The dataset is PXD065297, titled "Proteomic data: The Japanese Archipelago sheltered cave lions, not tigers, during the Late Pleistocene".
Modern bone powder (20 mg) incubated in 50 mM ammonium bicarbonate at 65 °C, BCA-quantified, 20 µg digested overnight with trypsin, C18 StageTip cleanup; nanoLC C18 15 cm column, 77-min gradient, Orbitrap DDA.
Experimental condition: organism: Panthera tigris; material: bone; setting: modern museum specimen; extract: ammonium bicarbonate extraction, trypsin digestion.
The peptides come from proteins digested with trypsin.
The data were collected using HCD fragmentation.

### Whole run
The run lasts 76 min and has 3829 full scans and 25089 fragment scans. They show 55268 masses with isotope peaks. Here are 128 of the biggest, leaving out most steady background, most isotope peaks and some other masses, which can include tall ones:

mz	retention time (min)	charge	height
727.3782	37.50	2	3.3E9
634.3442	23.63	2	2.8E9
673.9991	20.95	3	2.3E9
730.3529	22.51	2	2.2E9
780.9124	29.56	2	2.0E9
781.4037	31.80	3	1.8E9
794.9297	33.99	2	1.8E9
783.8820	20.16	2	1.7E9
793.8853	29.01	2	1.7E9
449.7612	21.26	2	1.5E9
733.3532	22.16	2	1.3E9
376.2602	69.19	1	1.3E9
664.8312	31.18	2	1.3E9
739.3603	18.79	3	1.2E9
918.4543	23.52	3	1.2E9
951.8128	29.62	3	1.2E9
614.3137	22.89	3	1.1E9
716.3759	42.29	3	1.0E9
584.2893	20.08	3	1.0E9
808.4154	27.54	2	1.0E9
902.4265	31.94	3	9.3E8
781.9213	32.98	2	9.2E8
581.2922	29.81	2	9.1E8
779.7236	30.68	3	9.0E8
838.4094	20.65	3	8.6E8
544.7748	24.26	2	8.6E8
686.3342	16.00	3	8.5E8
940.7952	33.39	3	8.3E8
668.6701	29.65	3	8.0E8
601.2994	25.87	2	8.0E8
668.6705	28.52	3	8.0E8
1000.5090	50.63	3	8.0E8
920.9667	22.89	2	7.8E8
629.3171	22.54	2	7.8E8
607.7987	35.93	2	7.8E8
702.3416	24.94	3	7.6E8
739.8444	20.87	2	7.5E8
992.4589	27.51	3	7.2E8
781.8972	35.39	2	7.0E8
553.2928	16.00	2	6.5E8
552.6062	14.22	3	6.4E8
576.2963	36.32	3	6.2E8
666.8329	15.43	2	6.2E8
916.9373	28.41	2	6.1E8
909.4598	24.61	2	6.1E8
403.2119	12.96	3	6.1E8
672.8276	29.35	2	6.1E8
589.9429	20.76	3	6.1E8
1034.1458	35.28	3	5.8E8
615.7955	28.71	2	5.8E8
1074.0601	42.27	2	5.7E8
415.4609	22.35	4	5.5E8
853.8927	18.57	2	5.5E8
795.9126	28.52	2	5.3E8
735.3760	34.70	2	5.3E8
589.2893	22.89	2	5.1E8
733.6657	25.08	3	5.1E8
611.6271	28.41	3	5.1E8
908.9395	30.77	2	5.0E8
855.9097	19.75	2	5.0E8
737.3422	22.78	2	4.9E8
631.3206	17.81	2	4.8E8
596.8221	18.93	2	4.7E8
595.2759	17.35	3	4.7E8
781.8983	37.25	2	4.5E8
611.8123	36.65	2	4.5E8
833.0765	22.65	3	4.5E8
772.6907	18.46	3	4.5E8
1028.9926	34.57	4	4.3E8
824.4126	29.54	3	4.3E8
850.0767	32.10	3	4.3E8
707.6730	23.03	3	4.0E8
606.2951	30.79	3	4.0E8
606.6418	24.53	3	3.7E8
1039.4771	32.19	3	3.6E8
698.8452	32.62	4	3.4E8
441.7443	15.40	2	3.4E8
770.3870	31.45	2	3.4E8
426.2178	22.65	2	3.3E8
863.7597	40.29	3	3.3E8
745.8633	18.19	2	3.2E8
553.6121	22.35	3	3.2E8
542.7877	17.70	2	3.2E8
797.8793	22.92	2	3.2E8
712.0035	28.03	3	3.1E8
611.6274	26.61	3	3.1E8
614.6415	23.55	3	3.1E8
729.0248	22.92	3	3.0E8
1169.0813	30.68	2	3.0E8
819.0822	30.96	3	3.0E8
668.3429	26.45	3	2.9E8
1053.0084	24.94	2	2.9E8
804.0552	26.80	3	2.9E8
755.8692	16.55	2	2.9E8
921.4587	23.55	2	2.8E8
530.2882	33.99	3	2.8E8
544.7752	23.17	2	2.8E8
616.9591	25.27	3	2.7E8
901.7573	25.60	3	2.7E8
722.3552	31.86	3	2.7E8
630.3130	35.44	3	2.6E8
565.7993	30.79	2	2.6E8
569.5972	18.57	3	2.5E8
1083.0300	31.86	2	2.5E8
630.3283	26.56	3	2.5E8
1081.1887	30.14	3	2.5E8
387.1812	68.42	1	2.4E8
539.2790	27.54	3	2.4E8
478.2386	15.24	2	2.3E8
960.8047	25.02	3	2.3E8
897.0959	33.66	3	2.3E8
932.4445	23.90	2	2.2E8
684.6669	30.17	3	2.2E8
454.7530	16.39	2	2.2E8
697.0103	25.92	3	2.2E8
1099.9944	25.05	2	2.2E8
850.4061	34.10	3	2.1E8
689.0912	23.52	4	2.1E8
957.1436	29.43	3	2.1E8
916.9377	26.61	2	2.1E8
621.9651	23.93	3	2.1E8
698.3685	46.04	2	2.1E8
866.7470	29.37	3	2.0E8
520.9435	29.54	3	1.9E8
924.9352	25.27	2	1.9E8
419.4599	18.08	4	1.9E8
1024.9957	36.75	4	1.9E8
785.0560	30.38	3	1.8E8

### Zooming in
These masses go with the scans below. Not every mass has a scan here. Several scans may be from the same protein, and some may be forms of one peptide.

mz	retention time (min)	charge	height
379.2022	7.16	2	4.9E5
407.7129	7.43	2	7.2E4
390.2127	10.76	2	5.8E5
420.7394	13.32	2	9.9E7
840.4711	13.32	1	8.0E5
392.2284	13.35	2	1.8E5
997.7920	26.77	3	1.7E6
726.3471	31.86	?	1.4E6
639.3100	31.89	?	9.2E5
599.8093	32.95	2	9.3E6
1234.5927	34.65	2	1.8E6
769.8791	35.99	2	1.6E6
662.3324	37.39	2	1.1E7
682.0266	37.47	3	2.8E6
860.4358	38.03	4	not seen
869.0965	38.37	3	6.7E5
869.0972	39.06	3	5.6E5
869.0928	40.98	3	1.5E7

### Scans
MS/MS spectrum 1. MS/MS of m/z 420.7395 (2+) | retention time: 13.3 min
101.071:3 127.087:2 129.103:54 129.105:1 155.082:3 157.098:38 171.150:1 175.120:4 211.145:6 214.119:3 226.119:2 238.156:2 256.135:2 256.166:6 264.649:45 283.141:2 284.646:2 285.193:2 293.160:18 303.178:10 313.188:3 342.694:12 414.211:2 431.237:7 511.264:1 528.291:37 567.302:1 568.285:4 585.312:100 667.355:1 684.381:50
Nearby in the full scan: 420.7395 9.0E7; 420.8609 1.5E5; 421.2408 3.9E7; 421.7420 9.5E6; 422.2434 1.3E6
Annotated peaks: {"175.120": "y1", "303.178": "y3", "431.237": "y4", "528.291": "y5", "264.649": "y5^2", "585.312": "y6", "293.160": "y6^2", "684.381": "y7", "342.694": "y7^2", "157.098": "b2", "256.166": "b3", "313.188": "b4", "414.211": "y4-NH3", "511.264": "y5-NH3", "256.135": "y5-NH3^2", "568.285": "y6-NH3", "284.646": "y6-NH3^2", "667.355": "y7-NH3", "238.156": "b3-H2O", "129.103": "a2", "285.193": "a4", "127.087": "GP-CO internal", "155.082": "GP internal", "226.119": "PQ internal", "283.141": "GPQ internal", "101.071": "Imm-Q"}
Best candidate: GVVGPQGAR
How sure: confident, 99%

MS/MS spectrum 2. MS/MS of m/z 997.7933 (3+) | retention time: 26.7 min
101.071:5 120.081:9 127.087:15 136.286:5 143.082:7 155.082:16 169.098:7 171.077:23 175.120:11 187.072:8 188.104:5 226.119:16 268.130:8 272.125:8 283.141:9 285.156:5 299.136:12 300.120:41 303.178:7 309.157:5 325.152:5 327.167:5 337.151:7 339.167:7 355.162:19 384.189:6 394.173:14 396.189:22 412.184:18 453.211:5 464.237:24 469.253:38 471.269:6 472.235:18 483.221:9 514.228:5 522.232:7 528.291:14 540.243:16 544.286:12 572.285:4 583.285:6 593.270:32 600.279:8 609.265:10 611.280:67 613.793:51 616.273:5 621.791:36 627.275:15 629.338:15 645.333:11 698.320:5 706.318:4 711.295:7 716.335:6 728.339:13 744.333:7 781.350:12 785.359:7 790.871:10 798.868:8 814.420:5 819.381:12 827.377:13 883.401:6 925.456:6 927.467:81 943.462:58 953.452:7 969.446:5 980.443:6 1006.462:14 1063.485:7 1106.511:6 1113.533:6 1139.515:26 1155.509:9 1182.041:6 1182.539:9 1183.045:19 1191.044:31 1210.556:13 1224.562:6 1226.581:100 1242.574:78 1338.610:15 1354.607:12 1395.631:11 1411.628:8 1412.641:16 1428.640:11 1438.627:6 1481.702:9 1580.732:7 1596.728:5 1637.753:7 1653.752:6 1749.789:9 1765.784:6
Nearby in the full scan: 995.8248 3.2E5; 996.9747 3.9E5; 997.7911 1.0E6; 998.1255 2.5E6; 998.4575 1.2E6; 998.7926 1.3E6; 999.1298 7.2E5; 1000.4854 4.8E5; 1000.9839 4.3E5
Annotated peaks: nothing assigned
Best candidate: no confident match

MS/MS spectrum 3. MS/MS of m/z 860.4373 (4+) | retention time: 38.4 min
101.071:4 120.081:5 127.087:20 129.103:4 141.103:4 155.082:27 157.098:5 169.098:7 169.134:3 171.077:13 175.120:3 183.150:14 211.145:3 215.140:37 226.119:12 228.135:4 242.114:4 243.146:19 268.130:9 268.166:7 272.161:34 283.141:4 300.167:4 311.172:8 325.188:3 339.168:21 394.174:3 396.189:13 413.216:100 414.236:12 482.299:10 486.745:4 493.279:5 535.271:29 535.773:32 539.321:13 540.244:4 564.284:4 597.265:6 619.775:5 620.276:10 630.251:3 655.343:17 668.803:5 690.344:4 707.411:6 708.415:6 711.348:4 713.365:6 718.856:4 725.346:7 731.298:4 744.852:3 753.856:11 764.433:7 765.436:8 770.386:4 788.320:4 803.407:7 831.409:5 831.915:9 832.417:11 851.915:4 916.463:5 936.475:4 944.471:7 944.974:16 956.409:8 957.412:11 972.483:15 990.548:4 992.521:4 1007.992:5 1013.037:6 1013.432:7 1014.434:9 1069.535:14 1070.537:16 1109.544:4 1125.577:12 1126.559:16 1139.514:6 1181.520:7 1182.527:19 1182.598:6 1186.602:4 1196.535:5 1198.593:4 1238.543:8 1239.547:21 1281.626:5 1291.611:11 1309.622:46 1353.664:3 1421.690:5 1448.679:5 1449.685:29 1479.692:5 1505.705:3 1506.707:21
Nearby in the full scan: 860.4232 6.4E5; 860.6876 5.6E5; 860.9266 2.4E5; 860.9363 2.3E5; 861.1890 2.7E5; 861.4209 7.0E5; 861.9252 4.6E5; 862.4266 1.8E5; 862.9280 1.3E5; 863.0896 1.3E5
Annotated peaks: {"414.236": "y4", "655.343": "y7", "972.483": "y10", "486.745": "y10^2", "1069.535": "y11", "535.271": "y11^2", "1126.559": "y12", "157.098": "b2", "228.135": "b3", "1109.544": "b13", "803.407": "b19^2", "831.915": "b20^2", "944.471": "b23^2", "129.103": "a2", "120.081": "Imm-F", "535.773": "y11^2 iso1", "832.417": "b20^2 iso1", "1070.537": "y11 iso1"}
Best candidate: VGAP[Oxidation]GPAGARGSDGSVGPVGPAGPIGSAGPP[Oxidation]GFP[Oxidation]GAP[Oxidation]GPK
How sure: unlikely, 30%
Also possible: VGAPGP[Oxidation]AGARGSDGSVGPVGPAGPIGSAGPP[Oxidation]GFP[Oxidation]GAP[Oxidation]GPK (unlikely, 5%)
The fragments leave the site open.

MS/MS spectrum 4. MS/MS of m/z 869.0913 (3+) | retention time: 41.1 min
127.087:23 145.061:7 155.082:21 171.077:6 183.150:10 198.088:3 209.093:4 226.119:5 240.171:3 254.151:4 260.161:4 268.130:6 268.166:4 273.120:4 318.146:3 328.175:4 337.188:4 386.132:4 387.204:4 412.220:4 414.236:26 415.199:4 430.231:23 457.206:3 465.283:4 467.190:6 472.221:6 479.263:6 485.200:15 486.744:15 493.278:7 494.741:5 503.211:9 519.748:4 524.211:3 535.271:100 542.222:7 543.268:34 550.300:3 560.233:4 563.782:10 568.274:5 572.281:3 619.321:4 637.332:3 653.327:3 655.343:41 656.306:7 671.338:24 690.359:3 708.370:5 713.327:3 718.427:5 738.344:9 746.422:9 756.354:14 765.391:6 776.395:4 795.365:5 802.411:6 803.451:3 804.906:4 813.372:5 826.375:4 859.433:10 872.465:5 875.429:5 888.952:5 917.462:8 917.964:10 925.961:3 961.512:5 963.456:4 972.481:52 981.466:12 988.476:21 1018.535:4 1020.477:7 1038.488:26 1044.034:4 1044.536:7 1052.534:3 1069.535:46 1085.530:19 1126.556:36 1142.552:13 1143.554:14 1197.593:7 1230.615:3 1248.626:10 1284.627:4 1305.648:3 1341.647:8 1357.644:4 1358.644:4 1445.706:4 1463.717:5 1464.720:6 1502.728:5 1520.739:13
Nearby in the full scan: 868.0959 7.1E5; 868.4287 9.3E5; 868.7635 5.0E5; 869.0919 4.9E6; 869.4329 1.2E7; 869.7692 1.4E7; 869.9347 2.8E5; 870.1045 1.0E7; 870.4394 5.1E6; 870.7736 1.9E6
Annotated peaks: {"260.161": "y2", "430.231": "y4", "655.343": "y7", "328.175": "y7^2", "802.411": "y8", "859.433": "y9", "972.481": "y10", "486.744": "y10^2", "1085.530": "y11", "543.268": "y11^2", "1142.552": "y12", "1357.644": "y15", "145.061": "b2", "503.211": "b6", "560.233": "b7", "756.354": "b9", "813.372": "b10", "981.466": "b12", "1038.488": "b13", "1248.626": "b15", "1305.648": "b16", "1463.717": "b18", "1520.739": "b19", "412.220": "y4-H2O", "386.132": "b5-H2O", "485.200": "b6-H2O", "542.222": "b7-H2O", "738.344": "b9-H2O", "795.365": "b10-H2O", "963.456": "b12-H2O", "1020.477": "b13-H2O", "1230.615": "b15-H2O", "1445.706": "b18-H2O", "1502.728": "b19-H2O", "226.119": "GPA internal", "254.151": "VGP internal", "268.166": "GPI internal", "273.120": "GSAG internal", "318.146": "P[Oxidation]GF internal", "415.199": "P[Oxidation]GFP internal", "472.221": "P[Oxidation]GFPG internal", "479.263": "PVGPAG internal", "493.278": "PAGPIG internal", "1143.554": "y12 iso1", "1358.644": "y15 iso1", "1464.720": "b18 iso1"}
Best candidate: GSDGSVGPVGPAGPIGSAGP[Oxidation]P[Oxidation]GFPGAP[Oxidation]GP[Oxidation]K
How sure: likely, 65%
Also possible: GSDGSVGPVGPAGPIGSAGP[Oxidation]P[Oxidation]GFP[Oxidation]GAP[Oxidation]GPK (unlikely, 5%)
The fragments leave the site open.

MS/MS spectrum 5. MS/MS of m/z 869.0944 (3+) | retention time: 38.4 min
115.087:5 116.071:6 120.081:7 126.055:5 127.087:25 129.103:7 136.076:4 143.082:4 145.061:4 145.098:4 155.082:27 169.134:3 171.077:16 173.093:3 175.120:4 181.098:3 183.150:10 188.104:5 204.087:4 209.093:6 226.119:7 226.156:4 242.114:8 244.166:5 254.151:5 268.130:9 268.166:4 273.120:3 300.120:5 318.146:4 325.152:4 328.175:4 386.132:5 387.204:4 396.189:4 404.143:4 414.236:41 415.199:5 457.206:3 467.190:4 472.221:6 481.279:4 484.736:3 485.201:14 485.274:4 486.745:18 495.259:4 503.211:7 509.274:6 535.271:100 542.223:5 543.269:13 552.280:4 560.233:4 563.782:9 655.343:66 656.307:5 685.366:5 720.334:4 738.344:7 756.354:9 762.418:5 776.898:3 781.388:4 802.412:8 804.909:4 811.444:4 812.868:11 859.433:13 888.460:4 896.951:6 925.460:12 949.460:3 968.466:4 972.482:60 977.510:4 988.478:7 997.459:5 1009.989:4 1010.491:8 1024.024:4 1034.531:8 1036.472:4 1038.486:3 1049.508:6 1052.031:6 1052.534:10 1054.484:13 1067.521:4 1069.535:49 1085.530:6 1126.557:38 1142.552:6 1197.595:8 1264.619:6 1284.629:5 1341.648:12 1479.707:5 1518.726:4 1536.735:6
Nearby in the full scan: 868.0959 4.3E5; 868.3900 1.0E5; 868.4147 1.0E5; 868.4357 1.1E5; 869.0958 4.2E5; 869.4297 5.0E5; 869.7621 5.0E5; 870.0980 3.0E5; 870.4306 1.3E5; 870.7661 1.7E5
Annotated peaks: {"244.166": "y2", "414.236": "y4", "485.274": "y5", "655.343": "y7", "328.175": "y7^2", "802.412": "y8", "859.433": "y9", "972.482": "y10", "486.745": "y10^2", "1069.535": "y11", "535.271": "y11^2", "1126.557": "y12", "563.782": "y12^2", "1197.595": "y13", "1284.629": "y14", "1341.648": "y15", "804.909": "y18^2", "896.951": "y20^2", "925.460": "y21^2", "1052.031": "y24^2", "145.061": "b2", "404.143": "b5", "503.211": "b6", "560.233": "b7", "756.354": "b9", "997.459": "b12", "1054.484": "b13", "1264.619": "b15", "1479.707": "b18", "1536.735": "b19", "129.103": "y1-H2O", "226.156": "y2-H2O", "386.132": "b5-H2O", "485.201": "b6-H2O", "542.223": "b7-H2O", "738.344": "b9-H2O", "1036.472": "b13-H2O", "1518.726": "b19-H2O", "127.087": "GP-CO internal", "143.082": "GP[Oxidation]-CO internal", "155.082": "GP internal", "171.077": "GP[Oxidation] internal", "226.119": "AGP internal", "242.114": "GP[Oxidation]A internal", "254.151": "VGP internal", "268.130": "GPP[Oxidation] internal", "268.166": "GPI internal", "273.120": "GSAG internal", "318.146": "P[Oxidation]GF internal", "325.152": "GPP[Oxidation]G internal", "415.199": "PP[Oxidation]GF internal", "495.259": "PVGP[Oxidation]AG internal", "509.274": "P[Oxidation]AGPIG internal", "120.081": "Imm-F", "1052.534": "y24^2 iso1"}
Best candidate: GSDGSVGPVGP[Oxidation]AGPIGSAGPP[Oxidation]GFP[Oxidation]GAP[Oxidation]GPK
How sure: likely, 75%

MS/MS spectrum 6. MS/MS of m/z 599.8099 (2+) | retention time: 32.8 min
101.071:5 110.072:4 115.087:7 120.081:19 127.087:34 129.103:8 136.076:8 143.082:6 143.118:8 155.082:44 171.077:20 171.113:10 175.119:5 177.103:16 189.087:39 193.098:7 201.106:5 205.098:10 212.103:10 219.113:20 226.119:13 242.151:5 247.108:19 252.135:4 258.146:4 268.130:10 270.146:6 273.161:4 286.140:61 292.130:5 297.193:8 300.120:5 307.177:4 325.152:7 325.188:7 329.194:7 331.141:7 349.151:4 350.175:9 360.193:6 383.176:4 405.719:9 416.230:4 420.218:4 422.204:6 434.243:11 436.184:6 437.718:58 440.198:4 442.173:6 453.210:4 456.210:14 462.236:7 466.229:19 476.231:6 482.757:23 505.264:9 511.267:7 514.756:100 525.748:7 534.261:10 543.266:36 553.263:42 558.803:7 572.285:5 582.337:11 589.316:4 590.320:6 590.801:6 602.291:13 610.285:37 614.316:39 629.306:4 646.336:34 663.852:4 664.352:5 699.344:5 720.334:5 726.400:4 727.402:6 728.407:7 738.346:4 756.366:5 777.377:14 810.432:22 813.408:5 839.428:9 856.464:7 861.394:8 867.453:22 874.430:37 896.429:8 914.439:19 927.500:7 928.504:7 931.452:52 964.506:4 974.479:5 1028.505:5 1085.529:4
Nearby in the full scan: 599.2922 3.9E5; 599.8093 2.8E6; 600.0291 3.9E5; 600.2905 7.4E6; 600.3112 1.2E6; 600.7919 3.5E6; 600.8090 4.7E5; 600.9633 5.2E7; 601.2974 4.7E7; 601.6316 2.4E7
Annotated peaks: {"175.119": "y1", "329.194": "y3", "476.231": "y4", "589.316": "y5", "646.336": "y6", "777.377": "y7", "874.430": "y8", "437.718": "y8^2", "931.452": "y9", "466.229": "y9^2", "1028.505": "y10", "514.756": "y10^2", "1085.529": "y11", "543.266": "y11^2", "171.113": "b2", "325.188": "b4", "572.285": "y5-NH3", "582.337": "y6-CH4SO", "629.306": "y6-NH3", "810.432": "y8-CH4SO", "405.719": "y8-CH4SO^2", "867.453": "y9-CH4SO", "964.506": "y10-CH4SO", "482.757": "y10-CH4SO^2", "511.267": "y11-CH4SO^2", "307.177": "b4-H2O", "143.118": "a2", "297.193": "a4", "590.801": "parent-H2O^2", "212.103": "GPG internal", "252.135": "PGP internal", "383.176": "PGPM internal", "440.198": "PGPMG internal"}
Best candidate: LGPGPMGLM[Oxidation]GPR
How sure: confident, 98%

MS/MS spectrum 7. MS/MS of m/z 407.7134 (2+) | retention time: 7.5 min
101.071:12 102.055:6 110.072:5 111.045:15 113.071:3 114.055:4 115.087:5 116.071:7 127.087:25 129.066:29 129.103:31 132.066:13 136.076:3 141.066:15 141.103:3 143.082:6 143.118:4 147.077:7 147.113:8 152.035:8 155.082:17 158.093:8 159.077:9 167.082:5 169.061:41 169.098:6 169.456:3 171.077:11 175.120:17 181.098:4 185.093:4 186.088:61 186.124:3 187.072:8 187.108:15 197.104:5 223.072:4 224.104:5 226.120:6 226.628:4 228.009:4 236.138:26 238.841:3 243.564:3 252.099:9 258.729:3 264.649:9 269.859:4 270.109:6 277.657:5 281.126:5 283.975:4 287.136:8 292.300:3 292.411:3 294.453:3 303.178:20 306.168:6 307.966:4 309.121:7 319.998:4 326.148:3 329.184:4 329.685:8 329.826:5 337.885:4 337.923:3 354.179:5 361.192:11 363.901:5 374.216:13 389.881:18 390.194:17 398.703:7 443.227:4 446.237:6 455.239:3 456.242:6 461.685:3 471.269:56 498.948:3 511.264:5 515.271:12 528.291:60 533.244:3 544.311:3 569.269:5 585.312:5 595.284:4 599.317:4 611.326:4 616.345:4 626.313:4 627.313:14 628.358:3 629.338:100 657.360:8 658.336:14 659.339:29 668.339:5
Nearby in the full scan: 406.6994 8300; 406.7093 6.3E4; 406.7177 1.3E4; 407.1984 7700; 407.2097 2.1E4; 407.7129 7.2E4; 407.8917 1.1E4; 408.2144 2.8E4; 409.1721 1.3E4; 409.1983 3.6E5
Annotated peaks: {"175.120": "y1", "303.178": "y3", "374.216": "y4", "471.269": "y5", "236.138": "y5^2", "528.291": "y6", "264.649": "y6^2", "629.338": "y7", "186.088": "b2", "287.136": "b3", "569.269": "b7", "511.264": "y6-NH3", "611.326": "y7-H2O", "306.168": "y7-H2O^2", "169.061": "b2-NH3", "270.109": "b3-NH3", "326.148": "b4-H2O", "158.093": "a2", "127.087": "GP-CO internal", "129.066": "AG internal", "141.066": "TG-H2O internal", "141.103": "PA-CO internal", "155.082": "GP internal", "159.077": "TG internal", "169.098": "PA internal", "226.120": "GPA internal", "101.071": "Imm-Q"}
Best candidate: GQTGPAGAR
How sure: confident, 99%

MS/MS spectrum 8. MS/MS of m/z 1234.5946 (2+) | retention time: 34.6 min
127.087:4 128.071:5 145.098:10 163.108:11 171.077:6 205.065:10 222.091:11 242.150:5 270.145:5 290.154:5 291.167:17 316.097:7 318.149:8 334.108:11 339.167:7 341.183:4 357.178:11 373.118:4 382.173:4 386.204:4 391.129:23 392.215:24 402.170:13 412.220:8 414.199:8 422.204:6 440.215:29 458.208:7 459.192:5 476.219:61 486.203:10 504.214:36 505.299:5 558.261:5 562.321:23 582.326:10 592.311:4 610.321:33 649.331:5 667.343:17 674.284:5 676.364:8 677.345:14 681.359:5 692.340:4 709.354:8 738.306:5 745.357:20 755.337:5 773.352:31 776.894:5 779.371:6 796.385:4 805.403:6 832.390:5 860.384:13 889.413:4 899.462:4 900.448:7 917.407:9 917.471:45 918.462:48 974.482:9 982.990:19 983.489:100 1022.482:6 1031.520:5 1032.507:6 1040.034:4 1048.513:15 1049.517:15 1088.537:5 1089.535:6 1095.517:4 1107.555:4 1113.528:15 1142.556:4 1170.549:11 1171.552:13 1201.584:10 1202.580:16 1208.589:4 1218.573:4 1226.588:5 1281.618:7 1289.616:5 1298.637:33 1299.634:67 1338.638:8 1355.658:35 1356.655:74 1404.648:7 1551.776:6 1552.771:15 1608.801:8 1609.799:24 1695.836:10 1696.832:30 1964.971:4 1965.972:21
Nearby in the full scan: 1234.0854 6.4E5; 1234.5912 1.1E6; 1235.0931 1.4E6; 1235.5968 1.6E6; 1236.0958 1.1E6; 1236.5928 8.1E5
Annotated peaks: nothing assigned
Best candidate: unknown

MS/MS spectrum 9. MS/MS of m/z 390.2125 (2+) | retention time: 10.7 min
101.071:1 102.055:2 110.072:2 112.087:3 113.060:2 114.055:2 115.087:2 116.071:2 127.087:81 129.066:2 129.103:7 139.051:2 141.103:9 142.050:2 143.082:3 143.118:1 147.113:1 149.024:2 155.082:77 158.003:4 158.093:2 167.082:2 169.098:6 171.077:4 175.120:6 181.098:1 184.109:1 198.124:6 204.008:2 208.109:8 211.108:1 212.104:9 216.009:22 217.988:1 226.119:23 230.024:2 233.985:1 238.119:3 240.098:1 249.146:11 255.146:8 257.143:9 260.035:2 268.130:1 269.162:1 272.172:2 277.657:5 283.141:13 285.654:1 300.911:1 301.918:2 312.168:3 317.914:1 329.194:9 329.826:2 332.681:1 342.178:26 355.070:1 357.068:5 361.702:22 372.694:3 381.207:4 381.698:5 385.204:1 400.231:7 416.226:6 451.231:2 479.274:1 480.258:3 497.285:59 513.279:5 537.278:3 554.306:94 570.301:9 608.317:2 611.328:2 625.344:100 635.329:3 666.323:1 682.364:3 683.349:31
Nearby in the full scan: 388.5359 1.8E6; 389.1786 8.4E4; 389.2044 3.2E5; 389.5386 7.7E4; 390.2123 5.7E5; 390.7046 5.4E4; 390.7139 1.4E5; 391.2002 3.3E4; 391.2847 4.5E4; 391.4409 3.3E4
Annotated peaks: {"175.120": "y1", "272.172": "y2", "329.194": "y3", "400.231": "y4", "497.285": "y5", "249.146": "y5^2", "554.306": "y6", "277.657": "y6^2", "625.344": "y7", "361.702": "y8^2", "155.082": "b2", "226.119": "b3", "283.141": "b4", "451.231": "b6", "158.093": "y1-NH3", "255.146": "y2-NH3", "312.168": "y3-NH3", "480.258": "y5-NH3", "537.278": "y6-NH3", "608.317": "y7-NH3", "208.109": "b3-H2O", "127.087": "a2", "198.124": "a3", "381.207": "parent-H2O^2", "381.698": "parent-NH3^2", "101.071": "AG-CO internal", "129.066": "AG internal", "141.103": "PA-CO internal", "169.098": "PA internal", "112.087": "Imm-R-NH3"}
Best candidate: GPAGPAGPR
How sure: confident, 99%

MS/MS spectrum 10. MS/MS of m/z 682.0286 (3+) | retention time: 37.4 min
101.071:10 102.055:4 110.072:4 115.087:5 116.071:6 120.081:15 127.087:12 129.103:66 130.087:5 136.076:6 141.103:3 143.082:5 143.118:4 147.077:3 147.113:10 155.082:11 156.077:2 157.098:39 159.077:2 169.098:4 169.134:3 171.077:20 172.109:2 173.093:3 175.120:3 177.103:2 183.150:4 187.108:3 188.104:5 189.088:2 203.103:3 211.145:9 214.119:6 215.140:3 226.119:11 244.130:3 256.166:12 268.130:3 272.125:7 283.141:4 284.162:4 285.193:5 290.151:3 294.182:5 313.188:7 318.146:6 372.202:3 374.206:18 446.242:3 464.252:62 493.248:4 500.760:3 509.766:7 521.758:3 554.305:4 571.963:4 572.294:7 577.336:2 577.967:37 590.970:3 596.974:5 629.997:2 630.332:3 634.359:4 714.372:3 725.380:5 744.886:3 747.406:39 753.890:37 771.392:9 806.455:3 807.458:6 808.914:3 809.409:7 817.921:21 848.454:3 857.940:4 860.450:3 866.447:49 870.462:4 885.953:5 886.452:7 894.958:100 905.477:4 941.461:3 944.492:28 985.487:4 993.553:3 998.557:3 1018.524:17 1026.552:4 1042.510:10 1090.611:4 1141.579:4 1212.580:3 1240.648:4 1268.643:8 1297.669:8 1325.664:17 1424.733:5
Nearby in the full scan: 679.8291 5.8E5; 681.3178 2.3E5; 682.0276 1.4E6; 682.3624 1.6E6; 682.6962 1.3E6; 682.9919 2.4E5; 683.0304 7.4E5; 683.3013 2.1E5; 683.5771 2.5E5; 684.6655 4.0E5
Against scan 1, the neutral mass is about 1203.60 Da heavier. Shared peaks include scan 1's b2, b3 and b4. Moved by the same mass, divided by the ion's charge: scan 1's y5^2 to 866.447 (y17^2 here), y6^2 to 894.958 (y18^2 here), y7^2 to 944.492 (y19^2 here).
Annotated peaks: {"147.113": "y1", "294.182": "y2", "464.252": "y4", "577.336": "y5", "634.359": "y6", "747.406": "y7", "374.206": "y7^2", "848.454": "y8", "905.477": "y9", "1018.524": "y10", "509.766": "y10^2", "725.380": "y14^2", "753.890": "y15^2", "817.921": "y16^2", "866.447": "y17^2", "894.958": "y18^2", "596.974": "y18^3", "944.492": "y19^2", "629.997": "y19^3", "157.098": "b2", "256.166": "b3", "313.188": "b4", "1026.552": "b11", "1297.669": "b14", "130.087": "y1-NH3", "446.242": "y4-H2O", "500.760": "y10-H2O^2", "744.886": "y15-H2O^2", "808.914": "y16-H2O^2", "809.409": "y16-NH3^2", "857.940": "y17-NH3^2", "885.953": "y18-H2O^2", "886.452": "y18-NH3^2", "129.103": "a2", "285.193": "a4", "998.557": "a11", "127.087": "GP-CO internal", "143.082": "P[Oxidation]G-CO internal", "155.082": "GP internal", "159.077": "GT internal", "171.077": "P[Oxidation]G internal", "226.119": "PQ internal", "272.125": "P[Oxidation]GT internal", "283.141": "GPQ internal", "284.162": "P[Oxidation]GL internal", "318.146": "GFP[Oxidation] internal", "101.071": "Imm-Q", "120.081": "Imm-F", "630.332": "y19^3 iso1"}
Best candidate: GVVGPQGARGFP[Oxidation]GTP[Oxidation]GLP[Oxidation]GFK
How sure: likely, 75%

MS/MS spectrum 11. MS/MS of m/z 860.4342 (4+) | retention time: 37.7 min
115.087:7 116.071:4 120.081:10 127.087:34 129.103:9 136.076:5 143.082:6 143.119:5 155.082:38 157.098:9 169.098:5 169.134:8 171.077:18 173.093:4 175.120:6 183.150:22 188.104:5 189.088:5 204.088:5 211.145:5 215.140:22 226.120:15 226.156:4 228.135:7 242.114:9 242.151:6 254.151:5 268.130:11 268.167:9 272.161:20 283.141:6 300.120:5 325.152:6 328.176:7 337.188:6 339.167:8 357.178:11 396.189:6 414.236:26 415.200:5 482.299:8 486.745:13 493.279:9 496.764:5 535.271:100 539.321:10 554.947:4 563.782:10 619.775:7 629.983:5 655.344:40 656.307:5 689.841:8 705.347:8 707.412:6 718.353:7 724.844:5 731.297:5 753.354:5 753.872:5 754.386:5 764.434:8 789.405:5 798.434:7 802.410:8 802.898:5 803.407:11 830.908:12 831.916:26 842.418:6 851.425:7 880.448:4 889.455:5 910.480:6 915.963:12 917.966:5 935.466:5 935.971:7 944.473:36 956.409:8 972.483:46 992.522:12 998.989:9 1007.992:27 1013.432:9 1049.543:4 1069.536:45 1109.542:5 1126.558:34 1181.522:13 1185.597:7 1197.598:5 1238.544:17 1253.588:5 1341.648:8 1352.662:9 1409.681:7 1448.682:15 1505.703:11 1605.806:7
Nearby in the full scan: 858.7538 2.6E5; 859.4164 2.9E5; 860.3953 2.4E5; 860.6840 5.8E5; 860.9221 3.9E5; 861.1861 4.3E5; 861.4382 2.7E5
Annotated peaks: {"414.236": "y4", "655.344": "y7", "328.176": "y7^2", "802.410": "y8", "972.483": "y10", "486.745": "y10^2", "1069.536": "y11", "535.271": "y11^2", "1126.558": "y12", "563.782": "y12^2", "1197.598": "y13", "1341.648": "y15", "157.098": "b2", "228.135": "b3", "1109.542": "b13", "1253.588": "b15", "1352.662": "b16", "1409.681": "b17", "705.347": "b17^2", "753.872": "b18^2", "1605.806": "b19", "803.407": "b19^2", "831.916": "b20^2", "880.448": "b21^2", "915.963": "b22^2", "944.473": "b23^2", "1049.543": "b25^2", "1185.597": "b29^2", "226.156": "y2-H2O", "935.466": "b23-H2O^2", "129.103": "a2", "127.087": "GP-CO internal", "143.082": "P[Oxidation]G-CO internal", "155.082": "GP internal", "169.098": "PA internal", "171.077": "P[Oxidation]G internal", "183.150": "PI-CO internal", "211.145": "PI internal", "226.120": "GPA internal", "242.114": "GAP[Oxidation] internal", "254.151": "VGP internal", "268.130": "P[Oxidation]GP internal", "268.167": "GPI internal", "283.141": "GPAG internal", "325.152": "GPP[Oxidation]G internal", "339.167": "AP[Oxidation]GP internal", "396.189": "P[Oxidation]GPAG internal", "415.200": "PP[Oxidation]GF internal", "493.279": "PAGPIG internal", "120.081": "Imm-F", "935.971": "b23-H2O^2 iso1"}
Best candidate: VGAP[Oxidation]GPAGARGSDGSVGPVGPAGPIGSAGPP[Oxidation]GFP[Oxidation]GAP[Oxidation]GPK
How sure: possible, 55%

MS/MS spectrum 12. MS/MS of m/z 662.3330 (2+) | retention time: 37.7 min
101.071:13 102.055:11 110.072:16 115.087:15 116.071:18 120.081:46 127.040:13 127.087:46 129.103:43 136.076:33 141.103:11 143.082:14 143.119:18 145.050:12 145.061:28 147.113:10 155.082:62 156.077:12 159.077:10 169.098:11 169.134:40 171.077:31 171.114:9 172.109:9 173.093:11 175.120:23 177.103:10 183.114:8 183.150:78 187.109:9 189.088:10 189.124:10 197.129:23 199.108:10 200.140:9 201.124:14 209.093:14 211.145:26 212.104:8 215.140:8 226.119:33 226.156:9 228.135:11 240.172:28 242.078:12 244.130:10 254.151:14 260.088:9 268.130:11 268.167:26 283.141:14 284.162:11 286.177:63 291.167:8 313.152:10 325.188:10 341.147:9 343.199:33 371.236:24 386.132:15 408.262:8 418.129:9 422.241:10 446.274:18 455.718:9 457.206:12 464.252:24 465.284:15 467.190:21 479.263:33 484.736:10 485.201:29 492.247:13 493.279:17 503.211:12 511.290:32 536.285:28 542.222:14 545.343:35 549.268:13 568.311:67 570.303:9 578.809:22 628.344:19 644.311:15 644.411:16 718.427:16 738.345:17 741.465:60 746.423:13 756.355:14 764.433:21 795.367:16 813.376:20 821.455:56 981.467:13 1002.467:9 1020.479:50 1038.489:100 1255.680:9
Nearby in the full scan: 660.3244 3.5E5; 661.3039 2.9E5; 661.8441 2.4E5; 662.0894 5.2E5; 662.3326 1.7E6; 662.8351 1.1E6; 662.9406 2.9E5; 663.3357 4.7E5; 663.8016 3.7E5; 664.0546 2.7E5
Annotated peaks: {"189.124": "y2", "286.177": "y3", "343.199": "y4", "511.290": "y6", "568.311": "y7", "764.433": "y9", "821.455": "y10", "145.061": "b2", "260.088": "b3", "503.211": "b6", "756.355": "b9", "813.376": "b10", "981.467": "b12", "1038.489": "b13", "171.114": "y2-H2O", "268.167": "y3-H2O", "325.188": "y4-H2O", "242.078": "b3-H2O", "386.132": "b5-H2O", "485.201": "b6-H2O", "542.222": "b7-H2O", "738.345": "b9-H2O", "795.367": "b10-H2O", "1020.479": "b13-H2O", "226.119": "GPA internal", "244.130": "GSV internal", "254.151": "VGP internal", "283.141": "GPAG internal", "422.241": "PVGPA internal", "479.263": "PVGPAG internal"}
Best candidate: GSDGSVGPVGPAGPIG
How sure: confident, 99%

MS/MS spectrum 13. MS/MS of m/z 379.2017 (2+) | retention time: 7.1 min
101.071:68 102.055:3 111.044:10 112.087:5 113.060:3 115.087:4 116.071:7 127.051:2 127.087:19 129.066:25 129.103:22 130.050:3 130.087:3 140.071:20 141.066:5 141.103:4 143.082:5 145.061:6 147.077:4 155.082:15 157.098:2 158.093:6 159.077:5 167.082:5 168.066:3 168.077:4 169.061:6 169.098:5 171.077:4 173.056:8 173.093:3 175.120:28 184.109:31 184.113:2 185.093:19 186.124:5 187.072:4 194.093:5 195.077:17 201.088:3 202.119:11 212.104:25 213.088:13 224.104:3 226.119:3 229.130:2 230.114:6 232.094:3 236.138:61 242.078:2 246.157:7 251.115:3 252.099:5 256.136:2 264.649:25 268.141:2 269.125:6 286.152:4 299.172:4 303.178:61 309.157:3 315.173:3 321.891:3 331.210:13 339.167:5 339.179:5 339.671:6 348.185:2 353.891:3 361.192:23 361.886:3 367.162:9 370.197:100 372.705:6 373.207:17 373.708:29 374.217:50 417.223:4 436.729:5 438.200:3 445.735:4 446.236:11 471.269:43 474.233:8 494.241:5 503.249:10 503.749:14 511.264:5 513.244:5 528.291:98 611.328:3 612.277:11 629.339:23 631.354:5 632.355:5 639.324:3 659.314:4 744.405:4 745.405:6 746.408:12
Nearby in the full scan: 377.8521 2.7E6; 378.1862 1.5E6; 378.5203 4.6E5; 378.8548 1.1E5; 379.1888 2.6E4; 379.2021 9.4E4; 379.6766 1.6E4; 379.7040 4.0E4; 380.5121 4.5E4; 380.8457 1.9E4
Relative to scan 7, this peptide measures about 57.02 Da lighter. Recurring here: scan 7's y1, y3, y4, y5, y5^2, y6, y6^2 and y7. Shifted by that mass: that scan's b3 to 230.114 (b2 here).
Annotated peaks: {"175.120": "y1", "246.157": "y2", "303.178": "y3", "374.217": "y4", "471.269": "y5", "236.138": "y5^2", "528.291": "y6", "264.649": "y6^2", "629.339": "y7", "315.173": "y7^2", "230.114": "b2", "158.093": "y1-NH3", "229.130": "y2-NH3", "286.152": "y3-NH3", "511.264": "y6-NH3", "256.136": "y6-NH3^2", "611.328": "y7-H2O", "212.104": "b2-H2O", "213.088": "b2-NH3", "269.125": "b3-H2O", "367.162": "b4-NH3", "438.200": "b5-NH3", "494.241": "b6-H2O", "101.071": "a1", "202.119": "a2", "370.197": "parent-H2O^2", "127.087": "GP-CO internal", "129.066": "AG internal", "141.066": "TG-H2O internal", "141.103": "PA-CO internal", "155.082": "GP internal", "159.077": "TG internal", "169.098": "PA internal", "226.119": "GPA internal", "112.087": "Imm-R-NH3"}
Best candidate: QTGPAGAR
How sure: confident, 99%

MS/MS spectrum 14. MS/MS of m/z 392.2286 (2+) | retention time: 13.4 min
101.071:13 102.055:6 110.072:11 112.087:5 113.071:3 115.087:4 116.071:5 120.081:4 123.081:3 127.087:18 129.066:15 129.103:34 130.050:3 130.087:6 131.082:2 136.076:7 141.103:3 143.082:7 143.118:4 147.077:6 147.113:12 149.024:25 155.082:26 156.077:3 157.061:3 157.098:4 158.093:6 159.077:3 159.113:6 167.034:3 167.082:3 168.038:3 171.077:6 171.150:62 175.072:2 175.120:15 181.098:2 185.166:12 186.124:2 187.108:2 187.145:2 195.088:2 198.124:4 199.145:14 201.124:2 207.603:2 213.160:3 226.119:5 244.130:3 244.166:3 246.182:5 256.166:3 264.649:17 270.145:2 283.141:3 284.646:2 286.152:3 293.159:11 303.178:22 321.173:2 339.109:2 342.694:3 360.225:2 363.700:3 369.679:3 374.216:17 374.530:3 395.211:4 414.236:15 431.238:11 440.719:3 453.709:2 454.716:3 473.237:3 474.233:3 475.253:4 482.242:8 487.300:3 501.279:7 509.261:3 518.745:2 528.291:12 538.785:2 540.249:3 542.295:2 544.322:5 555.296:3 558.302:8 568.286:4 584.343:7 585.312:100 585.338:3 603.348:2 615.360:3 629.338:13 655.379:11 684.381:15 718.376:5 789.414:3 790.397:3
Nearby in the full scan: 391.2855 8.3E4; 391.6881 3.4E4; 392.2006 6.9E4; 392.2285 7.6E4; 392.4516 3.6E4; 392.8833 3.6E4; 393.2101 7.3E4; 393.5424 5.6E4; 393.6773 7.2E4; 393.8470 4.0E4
Compared with scan 1, the neutral mass is about 57.02 Da lighter. The two peak together, so the shorter may have broken off the longer in the ion source. The peaks in common include scan 1's y3, y4, y5, y5^2, y6, y6^2, y7 and y7^2. Shifted by that mass: scan 1's b3 to 199.145 (b2 here), b4 to 256.166 (b3 here).
Annotated peaks: {"175.120": "y1", "303.178": "y3", "431.238": "y4", "528.291": "y5", "264.649": "y5^2", "585.312": "y6", "293.159": "y6^2", "684.381": "y7", "342.694": "y7^2", "199.145": "b2", "256.166": "b3", "158.093": "y1-NH3", "286.152": "y3-NH3", "568.286": "y6-NH3", "284.646": "y6-NH3^2", "171.150": "a2", "283.141": "GPQ internal", "101.071": "Imm-Q", "112.087": "Imm-R-NH3"}
Best candidate: VVGPQGAR
How sure: confident, 99%

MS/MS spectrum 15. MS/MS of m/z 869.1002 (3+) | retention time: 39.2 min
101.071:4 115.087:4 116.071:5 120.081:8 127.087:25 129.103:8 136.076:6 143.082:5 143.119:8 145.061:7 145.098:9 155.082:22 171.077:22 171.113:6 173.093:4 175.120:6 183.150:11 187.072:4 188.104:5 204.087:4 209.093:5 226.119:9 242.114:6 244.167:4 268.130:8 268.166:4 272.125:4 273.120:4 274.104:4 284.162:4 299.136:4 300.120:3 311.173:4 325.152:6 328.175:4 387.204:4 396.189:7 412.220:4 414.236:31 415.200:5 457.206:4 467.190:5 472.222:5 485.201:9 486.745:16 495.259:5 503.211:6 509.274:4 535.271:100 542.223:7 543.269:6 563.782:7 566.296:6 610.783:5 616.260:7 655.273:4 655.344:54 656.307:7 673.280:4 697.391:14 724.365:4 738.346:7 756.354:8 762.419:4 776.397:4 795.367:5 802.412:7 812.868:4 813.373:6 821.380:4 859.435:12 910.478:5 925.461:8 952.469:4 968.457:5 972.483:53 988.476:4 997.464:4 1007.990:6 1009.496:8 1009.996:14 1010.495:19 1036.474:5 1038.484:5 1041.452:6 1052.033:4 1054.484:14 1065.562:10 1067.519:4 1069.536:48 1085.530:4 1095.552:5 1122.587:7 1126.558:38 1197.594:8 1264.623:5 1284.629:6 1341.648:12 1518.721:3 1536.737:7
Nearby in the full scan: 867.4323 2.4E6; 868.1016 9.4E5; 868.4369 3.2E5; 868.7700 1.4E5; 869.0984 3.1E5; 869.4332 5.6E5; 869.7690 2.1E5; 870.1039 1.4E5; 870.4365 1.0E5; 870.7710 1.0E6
Annotated peaks: {"244.167": "y2", "414.236": "y4", "655.344": "y7", "328.175": "y7^2", "802.412": "y8", "859.435": "y9", "972.483": "y10", "486.745": "y10^2", "1069.536": "y11", "535.271": "y11^2", "1126.558": "y12", "563.782": "y12^2", "1197.594": "y13", "1284.629": "y14", "1341.648": "y15", "776.397": "y17^2", "925.461": "y21^2", "1052.033": "y24^2", "145.061": "b2", "503.211": "b6", "756.354": "b9", "813.373": "b10", "997.464": "b12", "1054.484": "b13", "1264.623": "b15", "1536.737": "b19", "129.103": "y1-H2O", "284.162": "y3-NH3", "485.201": "b6-H2O", "542.223": "b7-H2O", "738.346": "b9-H2O", "795.367": "b10-H2O", "1036.474": "b13-H2O", "1518.721": "b19-H2O", "127.087": "GP-CO internal", "143.082": "GP[Oxidation]-CO internal", "143.119": "IG-CO internal", "155.082": "GP internal", "171.077": "GP[Oxidation] internal", "171.113": "IG internal", "226.119": "AGP internal", "242.114": "GP[Oxidation]A internal", "268.130": "GPP[Oxidation] internal", "268.166": "GPI internal", "273.120": "GSAG internal", "299.136": "GP[Oxidation]AG internal", "311.173": "GPVG internal", "325.152": "GPP[Oxidation]G internal", "415.200": "PP[Oxidation]GF internal", "495.259": "PVGP[Oxidation]AG internal", "509.274": "P[Oxidation]AGPIG internal", "120.081": "Imm-F"}
Best candidate: GSDGSVGPVGP[Oxidation]AGPIGSAGPP[Oxidation]GFP[Oxidation]GAP[Oxidation]GPK
How sure: possible, 40%

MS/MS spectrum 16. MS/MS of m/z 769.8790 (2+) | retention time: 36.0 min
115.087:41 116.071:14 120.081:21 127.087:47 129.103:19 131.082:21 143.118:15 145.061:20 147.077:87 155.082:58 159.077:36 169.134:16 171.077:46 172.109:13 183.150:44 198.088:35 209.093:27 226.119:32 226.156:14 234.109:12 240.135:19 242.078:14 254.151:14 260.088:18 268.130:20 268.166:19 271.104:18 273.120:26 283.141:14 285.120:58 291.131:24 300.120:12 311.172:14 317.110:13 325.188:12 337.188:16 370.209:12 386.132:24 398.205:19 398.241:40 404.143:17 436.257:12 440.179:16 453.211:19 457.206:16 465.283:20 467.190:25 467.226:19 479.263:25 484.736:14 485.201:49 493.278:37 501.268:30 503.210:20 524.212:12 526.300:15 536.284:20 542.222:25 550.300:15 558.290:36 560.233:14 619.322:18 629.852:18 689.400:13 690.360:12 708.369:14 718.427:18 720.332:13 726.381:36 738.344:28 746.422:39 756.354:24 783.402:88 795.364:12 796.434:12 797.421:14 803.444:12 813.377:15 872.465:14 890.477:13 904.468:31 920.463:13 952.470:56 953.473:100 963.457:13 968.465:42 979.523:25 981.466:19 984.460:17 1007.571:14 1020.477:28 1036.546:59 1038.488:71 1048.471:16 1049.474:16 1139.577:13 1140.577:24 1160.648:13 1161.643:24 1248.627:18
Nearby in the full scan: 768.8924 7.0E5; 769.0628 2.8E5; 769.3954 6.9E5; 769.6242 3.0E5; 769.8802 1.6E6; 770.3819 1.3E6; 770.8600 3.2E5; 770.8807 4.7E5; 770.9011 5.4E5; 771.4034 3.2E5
Against scan 12, this peptide measures about 215.09 Da heavier. The peaks in common include that scan's b2, b3, b6, b9, b10, b12 and b13. Moved by the same mass: that scan's y3 to 501.268 (y6 here), y4 to 558.290 (y7 here), y6 to 726.381 (y9 here), y7 to 783.402 (y10 here), y9 to 979.523 (y12 here).
Annotated peaks: {"147.077": "y2", "234.109": "y3", "291.131": "y4", "501.268": "y6", "558.290": "y7", "726.381": "y9", "783.402": "y10", "979.523": "y12", "1036.546": "y13", "145.061": "b2", "260.088": "b3", "317.110": "b4", "404.143": "b5", "503.210": "b6", "560.233": "b7", "756.354": "b9", "813.377": "b10", "981.466": "b12", "1038.488": "b13", "1248.627": "b15", "273.120": "y4-H2O", "708.369": "y9-H2O", "242.078": "b3-H2O", "386.132": "b5-H2O", "485.201": "b6-H2O", "542.222": "b7-H2O", "738.344": "b9-H2O", "795.364": "b10-H2O", "963.457": "b12-H2O", "1020.477": "b13-H2O", "953.473": "a12", "226.119": "GPA internal", "254.151": "VGP internal", "268.166": "GPI internal", "283.141": "GPAG internal", "311.172": "GPVG internal", "325.188": "VGPA internal", "436.257": "PAGPI internal", "479.263": "PVGPAG internal", "493.278": "PAGPIG internal"}
Best candidate: GSDGSVGPVGPAGPIGSAG
How sure: confident, 99%

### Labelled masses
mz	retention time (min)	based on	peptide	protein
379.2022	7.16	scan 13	QTGPAGAR	COL1A2
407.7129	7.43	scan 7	GQTGPAGAR	COL1A2
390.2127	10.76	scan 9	GPAGPAGPR	COL1A2
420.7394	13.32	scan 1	GVVGPQGAR	COL1A2
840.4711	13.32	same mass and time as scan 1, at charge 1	GVVGPQGAR	COL1A2
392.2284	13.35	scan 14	VVGPQGAR	COL1A2
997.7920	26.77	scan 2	unlabelled	-
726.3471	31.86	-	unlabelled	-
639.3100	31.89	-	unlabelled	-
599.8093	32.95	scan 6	LGPGPMGLM[Oxidation]GPR	COL1A2
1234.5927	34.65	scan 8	unlabelled	-
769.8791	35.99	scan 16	GSDGSVGPVGPAGPIGSAG	COL1A2
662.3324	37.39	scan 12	GSDGSVGPVGPAGPIG	COL1A2
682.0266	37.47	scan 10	GVVGPQGARGFP[Oxidation]GTP[Oxidation]GLP[Oxidation]GFK (uncertain)	COL1A2, if the peptide is right
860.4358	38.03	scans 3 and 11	VGAP[Oxidation]GPAGARGSDGSVGPVGPAGPIGSAGPP[Oxidation]GFP[Oxidation]GAP[Oxidation]GPK (uncertain)	COL1A2, if the peptide is right
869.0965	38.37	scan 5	GSDGSVGPVGP[Oxidation]AGPIGSAGPP[Oxidation]GFP[Oxidation]GAP[Oxidation]GPK (uncertain)	COL1A2, if the peptide is right
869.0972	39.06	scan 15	GSDGSVGPVGP[Oxidation]AGPIGSAGPP[Oxidation]GFP[Oxidation]GAP[Oxidation]GPK (only a guess)	COL1A2, if the peptide is right
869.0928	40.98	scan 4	GSDGSVGPVGPAGPIGSAGP[Oxidation]P[Oxidation]GFPGAP[Oxidation]GP[Oxidation]K (uncertain)	COL1A2, if the peptide is right

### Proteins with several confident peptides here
- Scans 1, 6, 7, 9, 12, 13, 14 and 16: 8 peptides of Collagen type I alpha 2 chain (COL1A2, A0A8C8XMR9, Panthera leo). These scans cover residues 89-100, 125-133, 158-166, 236-254 and 275-283 of its 1367 residues. Scans 3, 4, 5, 10, 11 and 15 may belong here too.